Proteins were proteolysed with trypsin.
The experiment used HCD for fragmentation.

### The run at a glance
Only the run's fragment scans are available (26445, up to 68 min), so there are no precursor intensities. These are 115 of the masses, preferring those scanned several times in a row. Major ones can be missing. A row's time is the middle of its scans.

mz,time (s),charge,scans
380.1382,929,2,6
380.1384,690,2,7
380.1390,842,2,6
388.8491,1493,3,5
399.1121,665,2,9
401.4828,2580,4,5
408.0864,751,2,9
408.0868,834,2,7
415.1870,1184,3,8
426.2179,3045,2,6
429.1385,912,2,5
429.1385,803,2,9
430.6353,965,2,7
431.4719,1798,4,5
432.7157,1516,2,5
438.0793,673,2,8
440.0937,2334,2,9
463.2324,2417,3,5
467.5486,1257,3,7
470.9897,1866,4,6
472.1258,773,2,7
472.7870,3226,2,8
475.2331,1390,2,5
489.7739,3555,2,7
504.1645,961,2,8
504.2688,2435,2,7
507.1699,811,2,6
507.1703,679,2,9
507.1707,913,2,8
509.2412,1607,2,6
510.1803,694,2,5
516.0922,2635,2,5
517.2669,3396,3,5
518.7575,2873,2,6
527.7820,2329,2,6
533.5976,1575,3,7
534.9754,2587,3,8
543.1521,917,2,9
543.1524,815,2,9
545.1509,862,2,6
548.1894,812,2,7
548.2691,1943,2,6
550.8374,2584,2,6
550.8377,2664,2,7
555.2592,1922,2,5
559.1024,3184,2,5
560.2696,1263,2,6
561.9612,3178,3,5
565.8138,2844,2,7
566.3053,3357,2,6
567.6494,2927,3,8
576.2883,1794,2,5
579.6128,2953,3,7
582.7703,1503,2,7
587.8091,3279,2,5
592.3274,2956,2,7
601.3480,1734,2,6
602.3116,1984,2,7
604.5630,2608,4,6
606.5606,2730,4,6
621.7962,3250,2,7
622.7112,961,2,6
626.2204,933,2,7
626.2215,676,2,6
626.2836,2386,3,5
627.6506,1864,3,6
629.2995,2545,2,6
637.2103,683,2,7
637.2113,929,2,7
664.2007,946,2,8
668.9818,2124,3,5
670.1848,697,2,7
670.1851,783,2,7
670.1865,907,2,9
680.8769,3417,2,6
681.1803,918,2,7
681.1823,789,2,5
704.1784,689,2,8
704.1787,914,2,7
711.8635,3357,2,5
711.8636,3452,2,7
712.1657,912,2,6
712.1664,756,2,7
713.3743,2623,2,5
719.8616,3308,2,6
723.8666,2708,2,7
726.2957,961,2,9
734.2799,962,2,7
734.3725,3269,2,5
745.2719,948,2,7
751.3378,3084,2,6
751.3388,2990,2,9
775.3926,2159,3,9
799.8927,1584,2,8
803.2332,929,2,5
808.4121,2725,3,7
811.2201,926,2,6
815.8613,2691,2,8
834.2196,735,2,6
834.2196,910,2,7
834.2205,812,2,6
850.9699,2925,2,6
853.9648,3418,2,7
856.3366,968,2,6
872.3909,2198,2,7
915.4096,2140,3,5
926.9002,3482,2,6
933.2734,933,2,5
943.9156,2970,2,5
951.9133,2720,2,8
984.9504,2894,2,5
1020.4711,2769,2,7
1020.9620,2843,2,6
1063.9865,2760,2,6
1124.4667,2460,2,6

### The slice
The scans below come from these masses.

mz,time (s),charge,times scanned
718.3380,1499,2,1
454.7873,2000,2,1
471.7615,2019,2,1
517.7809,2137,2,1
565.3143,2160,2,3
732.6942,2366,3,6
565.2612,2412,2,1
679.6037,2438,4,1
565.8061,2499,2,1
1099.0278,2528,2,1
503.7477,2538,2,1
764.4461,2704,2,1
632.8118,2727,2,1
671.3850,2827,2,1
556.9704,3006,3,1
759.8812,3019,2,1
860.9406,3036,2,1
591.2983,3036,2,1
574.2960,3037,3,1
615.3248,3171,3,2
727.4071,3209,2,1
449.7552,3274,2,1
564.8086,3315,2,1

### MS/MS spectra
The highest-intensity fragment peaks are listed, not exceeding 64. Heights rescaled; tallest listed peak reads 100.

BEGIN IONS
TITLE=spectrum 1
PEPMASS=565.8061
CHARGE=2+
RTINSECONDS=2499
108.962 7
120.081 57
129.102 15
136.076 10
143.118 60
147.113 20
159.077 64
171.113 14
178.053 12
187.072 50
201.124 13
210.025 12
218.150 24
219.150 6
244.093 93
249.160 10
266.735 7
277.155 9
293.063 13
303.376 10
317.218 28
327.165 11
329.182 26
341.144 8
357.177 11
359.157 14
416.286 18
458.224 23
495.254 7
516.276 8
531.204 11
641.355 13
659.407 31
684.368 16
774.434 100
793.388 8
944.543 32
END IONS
Annotated peaks: 129.102 = y1-H2O; 143.118 = int(GI-CO); 147.113 = y1; 159.077 = a2; 171.113 = int(GI); 187.072 = b2; 201.124 = y2-NH3; 218.150 = y2; 244.093 = b3; 317.218 = y3; 329.182 = a4; 357.177 = b4; 359.157 = int(DGSV); 416.286 = y4; 659.407 = y7; 774.434 = y8; 944.543 = y10
Likeliest peptide: N[+0.9840]AGIDGSVVVAK, probability 98%

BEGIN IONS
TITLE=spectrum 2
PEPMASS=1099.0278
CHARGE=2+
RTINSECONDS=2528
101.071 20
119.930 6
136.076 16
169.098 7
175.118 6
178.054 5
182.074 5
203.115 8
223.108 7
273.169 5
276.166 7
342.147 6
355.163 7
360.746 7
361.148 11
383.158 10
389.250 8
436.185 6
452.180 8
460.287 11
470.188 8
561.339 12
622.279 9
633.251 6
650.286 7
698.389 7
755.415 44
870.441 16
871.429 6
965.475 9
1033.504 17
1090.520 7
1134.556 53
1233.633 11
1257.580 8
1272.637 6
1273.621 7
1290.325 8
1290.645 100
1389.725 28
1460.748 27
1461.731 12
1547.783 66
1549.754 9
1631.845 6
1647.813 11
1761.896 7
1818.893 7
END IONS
Annotated peaks: 101.071 = Imm-Q; 136.076 = Imm-Y; 175.118 = y1; 223.108 = a2; 276.166 = y2; 361.148 = b3-H2O; 389.250 = y3; 436.185 = b4; 460.287 = y4; 561.339 = y5; 622.279 = a6; 633.251 = b6-NH3; 650.286 = b6; 698.389 = y6; 755.415 = y7; 870.441 = y8; 965.475 = y19-NH3^2; 1033.504 = y9; 1090.520 = precursor-NH3^2; 1134.556 = y10; 1233.633 = y11; 1272.637 = y12-H2O; 1273.621 = y12-NH3; 1290.645 = y12; 1389.725 = y13; 1460.748 = y14; 1547.783 = y15; 1761.896 = y17; 1818.893 = y18
Likeliest peptide: YSQGN[+0.9840]VSAVGVTYDGHTALTR, probability 75% or something else, probability 25%

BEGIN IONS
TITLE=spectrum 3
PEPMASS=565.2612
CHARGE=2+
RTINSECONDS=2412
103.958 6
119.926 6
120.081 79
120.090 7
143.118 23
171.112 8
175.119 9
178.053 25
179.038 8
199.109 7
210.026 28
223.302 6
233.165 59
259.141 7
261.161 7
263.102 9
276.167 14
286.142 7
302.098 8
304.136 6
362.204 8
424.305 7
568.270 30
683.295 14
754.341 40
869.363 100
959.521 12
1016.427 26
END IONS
Annotated peaks: 120.081 = Imm-F; 175.119 = y1; 233.165 = a2; 259.141 = y2-NH3; 261.161 = b2; 263.102 = int(FD); 276.167 = y2; 302.098 = int(DAD); 568.270 = y4; 683.295 = y5; 754.341 = y6; 869.363 = y7; 1016.427 = y8
Likeliest peptide: LFDADYETR, probability 99%

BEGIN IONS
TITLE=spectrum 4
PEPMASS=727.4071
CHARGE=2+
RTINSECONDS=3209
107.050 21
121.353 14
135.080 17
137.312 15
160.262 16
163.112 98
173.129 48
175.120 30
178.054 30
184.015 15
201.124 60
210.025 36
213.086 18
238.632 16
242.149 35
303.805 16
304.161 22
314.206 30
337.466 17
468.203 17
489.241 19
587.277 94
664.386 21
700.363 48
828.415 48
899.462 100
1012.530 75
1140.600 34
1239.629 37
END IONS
Annotated peaks: 173.129 = a2; 175.120 = y1; 201.124 = b2; 242.149 = int(LQ); 304.161 = y2; 314.206 = b3; 587.277 = y5; 700.363 = y6; 828.415 = y7; 899.462 = y8; 1012.530 = y9; 1140.600 = y10
Likeliest peptide: SLLQLAQLPGEER, probability 99%

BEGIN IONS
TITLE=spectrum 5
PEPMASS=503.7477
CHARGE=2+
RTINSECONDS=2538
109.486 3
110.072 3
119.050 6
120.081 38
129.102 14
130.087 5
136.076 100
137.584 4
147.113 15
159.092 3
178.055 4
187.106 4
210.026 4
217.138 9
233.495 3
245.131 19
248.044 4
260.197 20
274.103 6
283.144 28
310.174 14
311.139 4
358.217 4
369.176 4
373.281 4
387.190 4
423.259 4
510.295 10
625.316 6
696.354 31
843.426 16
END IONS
Annotated peaks: 120.081 = Imm-F; 129.102 = y1-H2O; 130.087 = y1-NH3; 136.076 = Imm-Y; 147.113 = y1; 274.103 = int(ADS); 283.144 = a2; 310.174 = y2; 311.139 = b2; 423.259 = y3; 510.295 = y4; 625.316 = y5; 696.354 = y6; 843.426 = y7
Likeliest peptide: YFADSLYK, probability 99%

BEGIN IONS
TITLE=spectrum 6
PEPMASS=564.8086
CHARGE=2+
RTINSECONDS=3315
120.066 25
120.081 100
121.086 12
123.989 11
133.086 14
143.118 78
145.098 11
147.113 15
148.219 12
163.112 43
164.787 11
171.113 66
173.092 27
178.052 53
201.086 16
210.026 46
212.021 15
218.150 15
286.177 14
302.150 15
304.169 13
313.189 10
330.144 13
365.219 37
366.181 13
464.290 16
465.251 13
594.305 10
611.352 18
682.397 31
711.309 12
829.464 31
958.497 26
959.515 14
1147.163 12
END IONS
Annotated peaks: 120.081 = Imm-F; 121.086 = Imm-F 13C; 143.118 = a2; 147.113 = y1; 171.113 = b2; 173.092 = int(AE-CO); 201.086 = int(AE); 218.150 = y2; 365.219 = y3; 366.181 = int(FAF); 464.290 = y4; 465.251 = int(FAFV); 611.352 = y5; 682.397 = y6; 829.464 = y7; 958.497 = y8
Likeliest peptide: VAEFAFVFAK, probability 99%

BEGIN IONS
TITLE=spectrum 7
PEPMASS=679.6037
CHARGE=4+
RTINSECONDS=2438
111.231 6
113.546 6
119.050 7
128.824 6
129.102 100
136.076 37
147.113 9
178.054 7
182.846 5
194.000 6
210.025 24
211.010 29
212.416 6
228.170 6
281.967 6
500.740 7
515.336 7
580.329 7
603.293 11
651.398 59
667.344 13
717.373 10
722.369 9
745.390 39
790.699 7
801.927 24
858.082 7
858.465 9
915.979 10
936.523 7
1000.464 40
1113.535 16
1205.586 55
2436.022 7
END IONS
Annotated peaks: 129.102 = y1-H2O; 136.076 = Imm-Y; 147.113 = y1; 228.170 = b2; 500.740 = b8^2; 603.293 = y10^2; 667.344 = y11^2; 722.369 = b6; 745.390 = y13^2; 801.927 = y14^2; 858.465 = y15^2; 915.979 = y16^2; 1000.464 = b8; 1113.535 = b9; 1205.586 = y10
Likeliest peptide: VKETTYYDILGVKPNC[+57.0215]TTDELKK, probability 90%

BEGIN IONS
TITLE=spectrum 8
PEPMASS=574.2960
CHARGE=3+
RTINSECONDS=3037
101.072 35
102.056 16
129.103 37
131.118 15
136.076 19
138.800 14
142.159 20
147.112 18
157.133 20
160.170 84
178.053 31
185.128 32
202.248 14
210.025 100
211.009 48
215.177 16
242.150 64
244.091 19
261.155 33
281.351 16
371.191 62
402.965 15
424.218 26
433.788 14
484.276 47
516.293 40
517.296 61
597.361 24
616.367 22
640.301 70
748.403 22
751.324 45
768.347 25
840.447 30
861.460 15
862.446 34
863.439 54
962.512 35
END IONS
Annotated peaks: 101.072 = Imm-Q; 102.056 = Imm-E; 129.103 = y1-H2O; 136.076 = Imm-Y; 147.112 = y1; 242.150 = b2; 261.155 = y2; 371.191 = b3; 424.218 = y3; 484.276 = b4; 597.361 = b5; 751.324 = y6-NH3; 768.347 = y6; 840.447 = b7
Likeliest peptide: LQELIQDLQSEYNK, probability 99%

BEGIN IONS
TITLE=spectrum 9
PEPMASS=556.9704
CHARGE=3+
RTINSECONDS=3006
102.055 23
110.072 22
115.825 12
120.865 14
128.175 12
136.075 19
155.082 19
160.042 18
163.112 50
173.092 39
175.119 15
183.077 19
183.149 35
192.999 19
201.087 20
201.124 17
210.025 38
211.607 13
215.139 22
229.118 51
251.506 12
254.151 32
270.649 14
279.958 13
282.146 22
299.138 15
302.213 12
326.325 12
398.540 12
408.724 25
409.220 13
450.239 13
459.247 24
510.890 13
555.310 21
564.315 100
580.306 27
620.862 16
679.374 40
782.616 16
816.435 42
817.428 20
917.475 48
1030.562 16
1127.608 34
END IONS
Annotated peaks: 102.055 = a1; 110.072 = Imm-H; 136.075 = Imm-Y; 173.092 = a2; 175.119 = y1; 183.077 = b2-H2O; 201.087 = b2; 201.124 = int(VE-CO); 215.139 = int(LT); 229.118 = int(VE); 282.146 = b3-H2O; 408.724 = y6^2; 450.239 = y7-H2O^2; 459.247 = y7^2; 555.310 = y9-H2O^2; 564.315 = y9^2; 580.306 = y4; 620.862 = y10^2; 679.374 = y5; 816.435 = y6; 917.475 = y7; 1030.562 = y8; 1127.608 = y9
Likeliest peptide: EAVELPLTHVELYR, probability 99%

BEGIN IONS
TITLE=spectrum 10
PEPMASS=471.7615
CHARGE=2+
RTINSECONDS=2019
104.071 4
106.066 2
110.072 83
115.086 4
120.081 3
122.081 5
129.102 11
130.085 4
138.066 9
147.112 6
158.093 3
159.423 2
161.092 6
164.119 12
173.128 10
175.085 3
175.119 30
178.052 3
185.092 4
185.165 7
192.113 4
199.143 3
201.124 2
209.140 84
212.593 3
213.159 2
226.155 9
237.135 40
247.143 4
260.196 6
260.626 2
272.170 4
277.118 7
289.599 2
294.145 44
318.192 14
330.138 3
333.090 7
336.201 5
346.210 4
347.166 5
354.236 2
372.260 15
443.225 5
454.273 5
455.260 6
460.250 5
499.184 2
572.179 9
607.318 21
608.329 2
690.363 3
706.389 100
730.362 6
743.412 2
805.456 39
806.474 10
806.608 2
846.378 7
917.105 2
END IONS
Annotated peaks: 110.072 = Imm-H; 120.081 = Imm-F; 158.093 = y1-NH3; 175.119 = y1; 199.143 = int(VV); 209.140 = a2; 237.135 = b2; 247.143 = int(VF); 318.192 = b3-H2O; 330.138 = y3-NH3; 336.201 = b3; 346.210 = int(VVF); 347.166 = y3; 443.225 = y4-NH3; 460.250 = y4; 607.318 = y5; 706.389 = y6; 805.456 = y7
Likeliest peptide: HVVFIGDR, probability 99%

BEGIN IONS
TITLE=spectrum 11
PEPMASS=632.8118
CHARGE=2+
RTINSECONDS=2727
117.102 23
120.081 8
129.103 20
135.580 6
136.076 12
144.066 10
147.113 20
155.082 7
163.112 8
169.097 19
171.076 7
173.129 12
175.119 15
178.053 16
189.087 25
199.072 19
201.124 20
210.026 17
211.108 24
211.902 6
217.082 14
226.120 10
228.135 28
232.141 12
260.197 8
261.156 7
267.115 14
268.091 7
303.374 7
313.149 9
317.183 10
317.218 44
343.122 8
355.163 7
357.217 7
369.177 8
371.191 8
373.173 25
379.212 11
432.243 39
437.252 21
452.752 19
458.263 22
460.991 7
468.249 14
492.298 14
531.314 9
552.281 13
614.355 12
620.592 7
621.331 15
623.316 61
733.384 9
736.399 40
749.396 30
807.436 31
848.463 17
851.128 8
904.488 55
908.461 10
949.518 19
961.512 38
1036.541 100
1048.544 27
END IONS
Annotated peaks: 136.076 = Imm-Y; 175.119 = y1; 189.087 = a2; 199.072 = b2-H2O; 217.082 = b2; 226.120 = int(GPA); 313.149 = int(SGPA); 343.122 = b4-H2O; 371.191 = int(ALAD); 437.252 = y3; 452.752 = y8^2; 468.249 = int(PALAD); 552.281 = y4; 623.316 = y5; 736.399 = y6; 807.436 = y7; 904.488 = y8; 961.512 = y9; 1048.544 = y10
Likeliest peptide: DTSGPALADYVR, probability 99%
Probable co-eluting peptide: VQSTVQEIFGR, 2+, precursor 632.34. Ions: 228.135 = b2; 232.141 = y2; 379.212 = y3; 492.298 = y4; 749.396 = y6; 848.463 = y7; 949.518 = y8; 1036.541 = y9

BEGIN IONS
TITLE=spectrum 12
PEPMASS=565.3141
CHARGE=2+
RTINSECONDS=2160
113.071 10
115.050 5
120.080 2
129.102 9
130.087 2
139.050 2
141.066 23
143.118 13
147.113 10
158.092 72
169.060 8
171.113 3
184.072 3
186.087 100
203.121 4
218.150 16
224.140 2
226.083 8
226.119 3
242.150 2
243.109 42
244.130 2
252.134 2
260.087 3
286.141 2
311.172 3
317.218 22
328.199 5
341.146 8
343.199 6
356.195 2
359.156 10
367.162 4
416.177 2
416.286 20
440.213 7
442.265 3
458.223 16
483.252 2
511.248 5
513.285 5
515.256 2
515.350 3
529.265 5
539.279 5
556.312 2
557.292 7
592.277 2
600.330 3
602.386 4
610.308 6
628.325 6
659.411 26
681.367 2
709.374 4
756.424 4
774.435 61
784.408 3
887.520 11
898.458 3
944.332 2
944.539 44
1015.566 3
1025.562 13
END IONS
Against scan 1, this peptide measures about 0.98 Da lighter. Shared peaks include scan 1's y1, y2, y3, y4, y7, y8 and y10. Shifted by that mass: that scan's b2 to 186.087, b3 to 243.109, b4 to 356.195.
Annotated peaks: 129.102 = y1-H2O; 130.087 = y1-NH3; 143.118 = int(GI-CO); 147.113 = y1; 158.092 = a2; 169.060 = b2-NH3; 171.113 = int(GI); 186.087 = b2; 218.150 = y2; 226.083 = b3-NH3; 226.119 = int(GSV-H2O); 242.150 = int(AGI); 243.109 = b3; 244.130 = int(GSV); 260.087 = int(DGS); 286.141 = int(GID); 317.218 = y3; 328.199 = a4; 343.199 = int(GSVV); 356.195 = b4; 359.156 = int(DGSV); 416.286 = y4; 515.350 = y5; 556.312 = precursor-H2O^2; 602.386 = y6; 659.411 = y7; 756.424 = y8-H2O; 774.435 = y8; 887.520 = y9; 944.539 = y10
Likeliest peptide: NAGIDGSVVVAK, probability 99%

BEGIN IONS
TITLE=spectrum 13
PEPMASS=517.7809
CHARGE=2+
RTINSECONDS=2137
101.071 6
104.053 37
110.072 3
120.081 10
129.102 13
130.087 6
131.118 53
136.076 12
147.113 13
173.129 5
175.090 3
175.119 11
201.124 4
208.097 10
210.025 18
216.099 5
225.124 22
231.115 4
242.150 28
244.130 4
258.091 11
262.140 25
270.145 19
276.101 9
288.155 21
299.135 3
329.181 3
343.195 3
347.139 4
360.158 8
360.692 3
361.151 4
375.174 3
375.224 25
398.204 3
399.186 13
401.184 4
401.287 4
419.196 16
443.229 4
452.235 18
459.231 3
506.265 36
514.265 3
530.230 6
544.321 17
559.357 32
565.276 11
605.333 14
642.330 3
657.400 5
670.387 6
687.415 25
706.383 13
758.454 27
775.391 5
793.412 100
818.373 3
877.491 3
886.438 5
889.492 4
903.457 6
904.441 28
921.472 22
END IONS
Annotated peaks: 101.071 = Imm-Q; 104.053 = Imm-M; 129.102 = y1-H2O; 130.087 = y1-NH3; 147.113 = y1; 173.129 = int(TV-CO); 201.124 = int(TV); 216.099 = int(QS); 225.124 = b2-NH3; 231.115 = int(VM); 242.150 = b2; 244.130 = y2-H2O; 262.140 = y2; 270.145 = int(STV-H2O); 288.155 = int(STV); 329.181 = b3; 360.158 = int(MLD); 375.224 = y3; 419.196 = int(STVM); 452.235 = y8-H2O^2; 459.231 = int(VMLD); 506.265 = y4; 605.333 = y5; 642.330 = b6-H2O; 706.383 = y6; 793.412 = y7; 903.457 = y8-H2O; 904.441 = y8-NH3; 921.472 = y8
Likeliest peptide: IQSTVMLDK, probability 99%

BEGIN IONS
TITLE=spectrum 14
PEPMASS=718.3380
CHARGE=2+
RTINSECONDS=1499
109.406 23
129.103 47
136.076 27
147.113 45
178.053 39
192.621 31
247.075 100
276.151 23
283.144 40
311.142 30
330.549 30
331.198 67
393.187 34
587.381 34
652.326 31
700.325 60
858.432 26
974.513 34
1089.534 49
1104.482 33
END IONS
Annotated peaks: 129.103 = y1-H2O; 147.113 = y1; 247.075 = b2; 331.198 = y3; 587.381 = y5; 652.326 = y11^2; 974.513 = y8; 1089.534 = y9; 1104.482 = b9
Likeliest peptide: MDVDEEEKKPSK with an M+1 precursor, probability 90%

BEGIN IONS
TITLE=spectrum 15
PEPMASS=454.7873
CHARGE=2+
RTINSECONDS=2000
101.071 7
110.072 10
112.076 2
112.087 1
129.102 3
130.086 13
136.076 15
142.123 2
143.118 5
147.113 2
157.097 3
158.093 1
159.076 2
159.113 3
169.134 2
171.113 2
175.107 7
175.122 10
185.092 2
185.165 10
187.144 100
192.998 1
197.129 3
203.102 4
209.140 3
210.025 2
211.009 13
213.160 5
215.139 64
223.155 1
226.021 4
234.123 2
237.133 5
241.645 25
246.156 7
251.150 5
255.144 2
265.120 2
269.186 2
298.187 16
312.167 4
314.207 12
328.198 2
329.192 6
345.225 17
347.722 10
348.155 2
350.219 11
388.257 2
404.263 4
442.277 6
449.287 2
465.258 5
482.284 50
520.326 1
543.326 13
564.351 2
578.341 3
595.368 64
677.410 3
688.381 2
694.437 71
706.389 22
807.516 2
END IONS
Annotated peaks: 110.072 = Imm-H; 112.087 = Imm-R-NH3; 143.118 = int(VA-CO); 158.093 = y1-NH3; 171.113 = int(VA); 185.165 = int(LV-CO); 187.144 = a2; 197.129 = b2-H2O; 209.140 = int(HV-CO); 213.160 = int(LV); 215.139 = b2; 223.155 = int(LH-CO); 237.133 = int(HV); 241.645 = y4^2; 246.156 = y2; 251.150 = int(LH); 298.187 = y5^2; 314.207 = b3; 328.198 = y3-NH3; 345.225 = y3; 347.722 = y6^2; 350.219 = int(VLH); 404.263 = y7^2; 449.287 = int(VLHV); 465.258 = y4-NH3; 482.284 = y4; 564.351 = b5; 578.341 = y5-NH3; 595.368 = y5; 677.410 = y6-NH3; 694.437 = y6; 807.516 = y7
Likeliest peptide: TLVLHVAR, probability 99%

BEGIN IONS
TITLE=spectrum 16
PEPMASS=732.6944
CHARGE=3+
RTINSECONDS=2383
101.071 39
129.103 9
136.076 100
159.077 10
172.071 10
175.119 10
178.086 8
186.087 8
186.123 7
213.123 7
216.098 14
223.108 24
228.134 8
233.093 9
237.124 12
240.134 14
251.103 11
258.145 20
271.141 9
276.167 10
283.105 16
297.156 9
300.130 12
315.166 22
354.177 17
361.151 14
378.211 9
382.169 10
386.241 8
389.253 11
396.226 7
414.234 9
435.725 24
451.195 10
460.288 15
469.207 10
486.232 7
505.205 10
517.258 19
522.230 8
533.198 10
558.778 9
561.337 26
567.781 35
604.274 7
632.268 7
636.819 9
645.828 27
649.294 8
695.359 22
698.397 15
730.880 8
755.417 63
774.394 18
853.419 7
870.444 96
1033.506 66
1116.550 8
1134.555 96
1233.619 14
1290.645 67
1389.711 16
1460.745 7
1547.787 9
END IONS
Annotated peaks: 101.071 = Imm-Q; 136.076 = Imm-Y; 159.077 = int(SA); 172.071 = int(GN); 175.119 = y1; 186.087 = int(QG); 186.123 = y3-H2O^2; 216.098 = int(SQ); 223.108 = a2; 228.134 = int(AVG); 233.093 = b2-H2O; 240.134 = int(VSA-H2O); 251.103 = b2; 258.145 = int(VSA); 271.141 = int(GNV); 276.167 = y2; 300.130 = int(QGN); 315.166 = int(SAVG); 361.151 = b3-H2O; 378.211 = y7^2; 389.253 = y3; 435.725 = y8^2; 460.288 = y4; 517.258 = y9^2; 533.198 = b5-NH3; 558.778 = y10-H2O^2; 561.337 = y5; 567.781 = y10^2; 632.268 = b6-NH3; 636.819 = y12-H2O^2; 645.828 = y12^2; 649.294 = b6; 695.359 = y13^2; 698.397 = y6; 730.880 = y14^2; 755.417 = y7; 774.394 = y15^2; 853.419 = y8-NH3; 870.444 = y8; 1033.506 = y9; 1116.550 = y10-H2O; 1134.555 = y10; 1233.619 = y11; 1290.645 = y12; 1389.711 = y13; 1460.745 = y14; 1547.787 = y15
Likeliest peptide: YSQGNVSAVGVTYDGHTALTR, probability 99%

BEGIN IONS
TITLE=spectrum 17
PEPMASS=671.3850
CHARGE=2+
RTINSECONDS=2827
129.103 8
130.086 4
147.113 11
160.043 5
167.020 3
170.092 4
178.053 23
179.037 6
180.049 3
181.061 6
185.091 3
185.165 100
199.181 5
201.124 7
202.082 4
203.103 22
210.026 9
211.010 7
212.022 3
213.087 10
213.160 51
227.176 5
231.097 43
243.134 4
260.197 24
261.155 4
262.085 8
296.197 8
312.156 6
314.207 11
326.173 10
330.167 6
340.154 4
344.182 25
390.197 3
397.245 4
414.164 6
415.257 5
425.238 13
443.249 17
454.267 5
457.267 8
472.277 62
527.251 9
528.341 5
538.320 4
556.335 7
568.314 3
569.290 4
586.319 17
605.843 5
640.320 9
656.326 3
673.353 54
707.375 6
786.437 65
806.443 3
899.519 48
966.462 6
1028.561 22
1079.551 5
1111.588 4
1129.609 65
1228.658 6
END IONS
Annotated peaks: 129.103 = y1-H2O; 130.086 = y1-NH3; 147.113 = y1; 185.091 = int(PD-CO); 185.165 = a2; 199.181 = int(IL-CO); 201.124 = int(VT); 202.082 = int(SN); 203.103 = int(TE-CO); 213.087 = int(PD); 213.160 = b2; 227.176 = int(IL); 231.097 = int(TE); 243.134 = int(EI); 260.197 = y2; 296.197 = b3-H2O; 312.156 = int(VTE-H2O); 314.207 = b3; 326.173 = int(PDL); 330.167 = int(VTE); 344.182 = int(TEI); 414.164 = int(SNPD); 415.257 = a4; 425.238 = b4-H2O; 443.249 = b4; 454.267 = y4-H2O; 457.267 = int(TEIL); 472.277 = y4; 528.341 = a5; 538.320 = b5-H2O; 556.335 = b5; 568.314 = y5-H2O; 569.290 = y5-NH3; 586.319 = y5; 605.843 = y11-H2O^2; 656.326 = y6-NH3; 673.353 = y6; 786.437 = y7; 899.519 = y8; 1028.561 = y9; 1129.609 = y10
Likeliest peptide: IVTEILSNPDLK, probability 99%

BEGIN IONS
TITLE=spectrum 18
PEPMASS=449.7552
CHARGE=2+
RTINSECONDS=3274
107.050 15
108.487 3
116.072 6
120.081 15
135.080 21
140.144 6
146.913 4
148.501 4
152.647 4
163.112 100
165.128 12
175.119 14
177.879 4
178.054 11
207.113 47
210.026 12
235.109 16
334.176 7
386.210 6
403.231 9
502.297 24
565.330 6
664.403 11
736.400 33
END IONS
Annotated peaks: nothing assigned
Likeliest peptide: unidentified

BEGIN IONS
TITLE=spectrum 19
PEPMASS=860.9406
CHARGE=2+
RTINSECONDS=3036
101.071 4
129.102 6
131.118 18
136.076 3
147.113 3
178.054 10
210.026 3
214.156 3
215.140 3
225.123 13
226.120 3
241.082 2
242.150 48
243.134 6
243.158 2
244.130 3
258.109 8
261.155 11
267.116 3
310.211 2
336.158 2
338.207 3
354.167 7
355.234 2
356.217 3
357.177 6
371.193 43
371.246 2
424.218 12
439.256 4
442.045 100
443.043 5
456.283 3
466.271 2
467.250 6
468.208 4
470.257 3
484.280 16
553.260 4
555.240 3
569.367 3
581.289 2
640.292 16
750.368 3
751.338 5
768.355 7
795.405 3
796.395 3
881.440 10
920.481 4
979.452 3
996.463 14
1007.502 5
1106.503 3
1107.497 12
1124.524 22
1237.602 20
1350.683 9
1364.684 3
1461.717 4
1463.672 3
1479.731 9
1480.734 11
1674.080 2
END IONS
Same neutral mass as scan 8, in a different charge state and at about the same time. The peaks in common include scan 8's b2, b3, b4, y1, y2, y3 and y6.
Annotated peaks: 101.071 = Imm-Q; 129.102 = y1-H2O; 136.076 = Imm-Y; 147.113 = y1; 214.156 = a2; 215.140 = int(EL-CO); 225.123 = b2-NH3; 242.150 = b2; 243.134 = int(EL); 244.130 = y2-NH3; 258.109 = int(QE); 261.155 = y2; 338.207 = int(ELI-H2O); 354.167 = b3-NH3; 355.234 = int(LIQ); 356.217 = int(ELI); 357.177 = int(IQD); 371.193 = b3; 424.218 = y3; 456.283 = a4; 466.271 = b4-H2O; 467.250 = b4-NH3; 484.280 = b4; 553.260 = y4; 640.292 = y5; 768.355 = y6; 881.440 = y7; 996.463 = y8; 1106.503 = y9-H2O; 1107.497 = y9-NH3; 1124.524 = y9; 1237.602 = y10; 1350.683 = y11; 1461.717 = y12-H2O; 1479.731 = y12; 1480.734 = y12 13C
Likeliest peptide: LQELIQDLQSEYNK, probability 99%

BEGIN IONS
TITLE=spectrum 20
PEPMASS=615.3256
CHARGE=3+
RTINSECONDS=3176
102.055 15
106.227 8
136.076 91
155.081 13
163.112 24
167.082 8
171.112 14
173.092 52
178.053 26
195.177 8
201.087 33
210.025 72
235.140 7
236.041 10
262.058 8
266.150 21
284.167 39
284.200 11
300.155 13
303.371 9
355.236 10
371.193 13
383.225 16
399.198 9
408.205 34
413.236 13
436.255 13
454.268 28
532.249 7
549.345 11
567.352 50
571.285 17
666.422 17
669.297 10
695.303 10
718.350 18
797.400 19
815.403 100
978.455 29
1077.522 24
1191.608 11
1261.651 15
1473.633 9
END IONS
Annotated peaks: 102.055 = Imm-E; 136.076 = Imm-Y; 171.112 = int(VA); 173.092 = a2; 201.087 = b2; 284.167 = y2; 383.225 = int(PSVV); 399.198 = y3; 408.205 = y7^2; 454.268 = int(PSVVA); 567.352 = int(PSVVAI); 571.285 = y5; 669.297 = int(PFTADH); 718.350 = y6; 797.400 = y7-H2O; 815.403 = y7; 978.455 = y8; 1077.522 = y9; 1261.651 = y11
Likeliest peptide: AEPSVVAIVYPFTADHK, probability 99%

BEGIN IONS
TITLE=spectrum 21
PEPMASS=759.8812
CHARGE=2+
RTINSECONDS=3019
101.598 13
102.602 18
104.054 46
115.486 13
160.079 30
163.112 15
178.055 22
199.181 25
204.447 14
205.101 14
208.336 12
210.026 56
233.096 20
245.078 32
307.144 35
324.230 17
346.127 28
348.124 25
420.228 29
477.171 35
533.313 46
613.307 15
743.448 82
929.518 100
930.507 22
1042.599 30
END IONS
Annotated peaks: 104.054 = Imm-M; 205.101 = a2; 233.096 = b2; 245.078 = int(DE); 307.144 = y2; 324.230 = int(PIL); 346.127 = int(TDE); 348.124 = b3; 420.228 = y3; 477.171 = b4; 533.313 = y4; 743.448 = y6; 929.518 = y8; 1042.599 = y9
Likeliest peptide: MTDEIGEPILLC[+57.0215]K, probability 99%

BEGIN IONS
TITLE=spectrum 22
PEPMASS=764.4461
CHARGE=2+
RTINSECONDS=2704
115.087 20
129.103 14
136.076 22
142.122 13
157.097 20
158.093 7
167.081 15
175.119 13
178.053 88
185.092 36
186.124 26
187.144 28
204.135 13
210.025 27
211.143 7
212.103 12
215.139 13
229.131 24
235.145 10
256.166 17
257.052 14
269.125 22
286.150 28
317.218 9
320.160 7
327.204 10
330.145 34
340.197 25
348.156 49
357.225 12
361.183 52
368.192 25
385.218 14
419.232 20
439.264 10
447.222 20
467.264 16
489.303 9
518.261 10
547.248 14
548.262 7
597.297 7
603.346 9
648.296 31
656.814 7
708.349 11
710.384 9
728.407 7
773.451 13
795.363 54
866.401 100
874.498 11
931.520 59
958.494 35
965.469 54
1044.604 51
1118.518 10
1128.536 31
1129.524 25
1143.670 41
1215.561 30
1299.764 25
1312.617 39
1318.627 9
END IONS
Annotated peaks: 129.103 = y1-H2O; 186.124 = y2-H2O; 204.135 = y2; 212.103 = b2-NH3; 229.131 = b2; 256.166 = int(GVV); 269.125 = b3-NH3; 286.150 = b3; 317.218 = y3; 357.225 = a4; 368.192 = b4-NH3; 385.218 = b4; 467.264 = b5-NH3; 489.303 = y5; 603.346 = y6; 773.451 = y8; 874.498 = y9; 931.520 = y10; 1044.604 = y11; 1143.670 = y12; 1299.764 = y14
Likeliest peptide: AR[+0.9840]GVVIGTGLNTAIGK, probability 90%

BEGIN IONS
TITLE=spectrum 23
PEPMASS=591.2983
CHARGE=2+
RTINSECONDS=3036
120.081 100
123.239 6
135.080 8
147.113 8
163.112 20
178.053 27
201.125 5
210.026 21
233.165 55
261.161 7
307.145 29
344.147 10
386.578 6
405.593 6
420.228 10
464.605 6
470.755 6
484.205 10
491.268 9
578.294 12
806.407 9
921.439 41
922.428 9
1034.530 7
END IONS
Annotated peaks: 120.081 = Imm-F; 147.113 = y1; 201.125 = int(LS); 233.165 = a2; 261.161 = b2; 307.145 = y2; 344.147 = int(LDD); 420.228 = y3; 491.268 = y4; 578.294 = y5; 806.407 = y7; 921.439 = y8; 1034.530 = y9
Likeliest peptide: FLDDLSAIC[+57.0215]K, probability 99%

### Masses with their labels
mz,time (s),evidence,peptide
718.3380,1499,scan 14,MDVDEEEKKPSK with an M+1 precursor
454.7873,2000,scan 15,TLVLHVAR
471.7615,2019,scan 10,HVVFIGDR
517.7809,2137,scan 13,IQSTVMLDK
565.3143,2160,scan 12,NAGIDGSVVVAK
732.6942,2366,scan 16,YSQGNVSAVGVTYDGHTALTR
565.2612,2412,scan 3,LFDADYETR
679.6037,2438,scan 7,VKETTYYDILGVKPNC[+57.0215]TTDELKK
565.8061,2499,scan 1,N[+0.9840]AGIDGSVVVAK
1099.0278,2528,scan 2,YSQGN[+0.9840]VSAVGVTYDGHTALTR (uncertain)
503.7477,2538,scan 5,YFADSLYK
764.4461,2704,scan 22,AR[+0.9840]GVVIGTGLNTAIGK
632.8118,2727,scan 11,DTSGPALADYVR
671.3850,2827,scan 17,IVTEILSNPDLK
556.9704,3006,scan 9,EAVELPLTHVELYR
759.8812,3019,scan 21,MTDEIGEPILLC[+57.0215]K
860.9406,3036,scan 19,LQELIQDLQSEYNK
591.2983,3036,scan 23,FLDDLSAIC[+57.0215]K
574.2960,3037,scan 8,LQELIQDLQSEYNK
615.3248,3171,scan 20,AEPSVVAIVYPFTADHK
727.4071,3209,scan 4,SLLQLAQLPGEER
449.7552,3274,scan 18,unassigned
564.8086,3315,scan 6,VAEFAFVFAK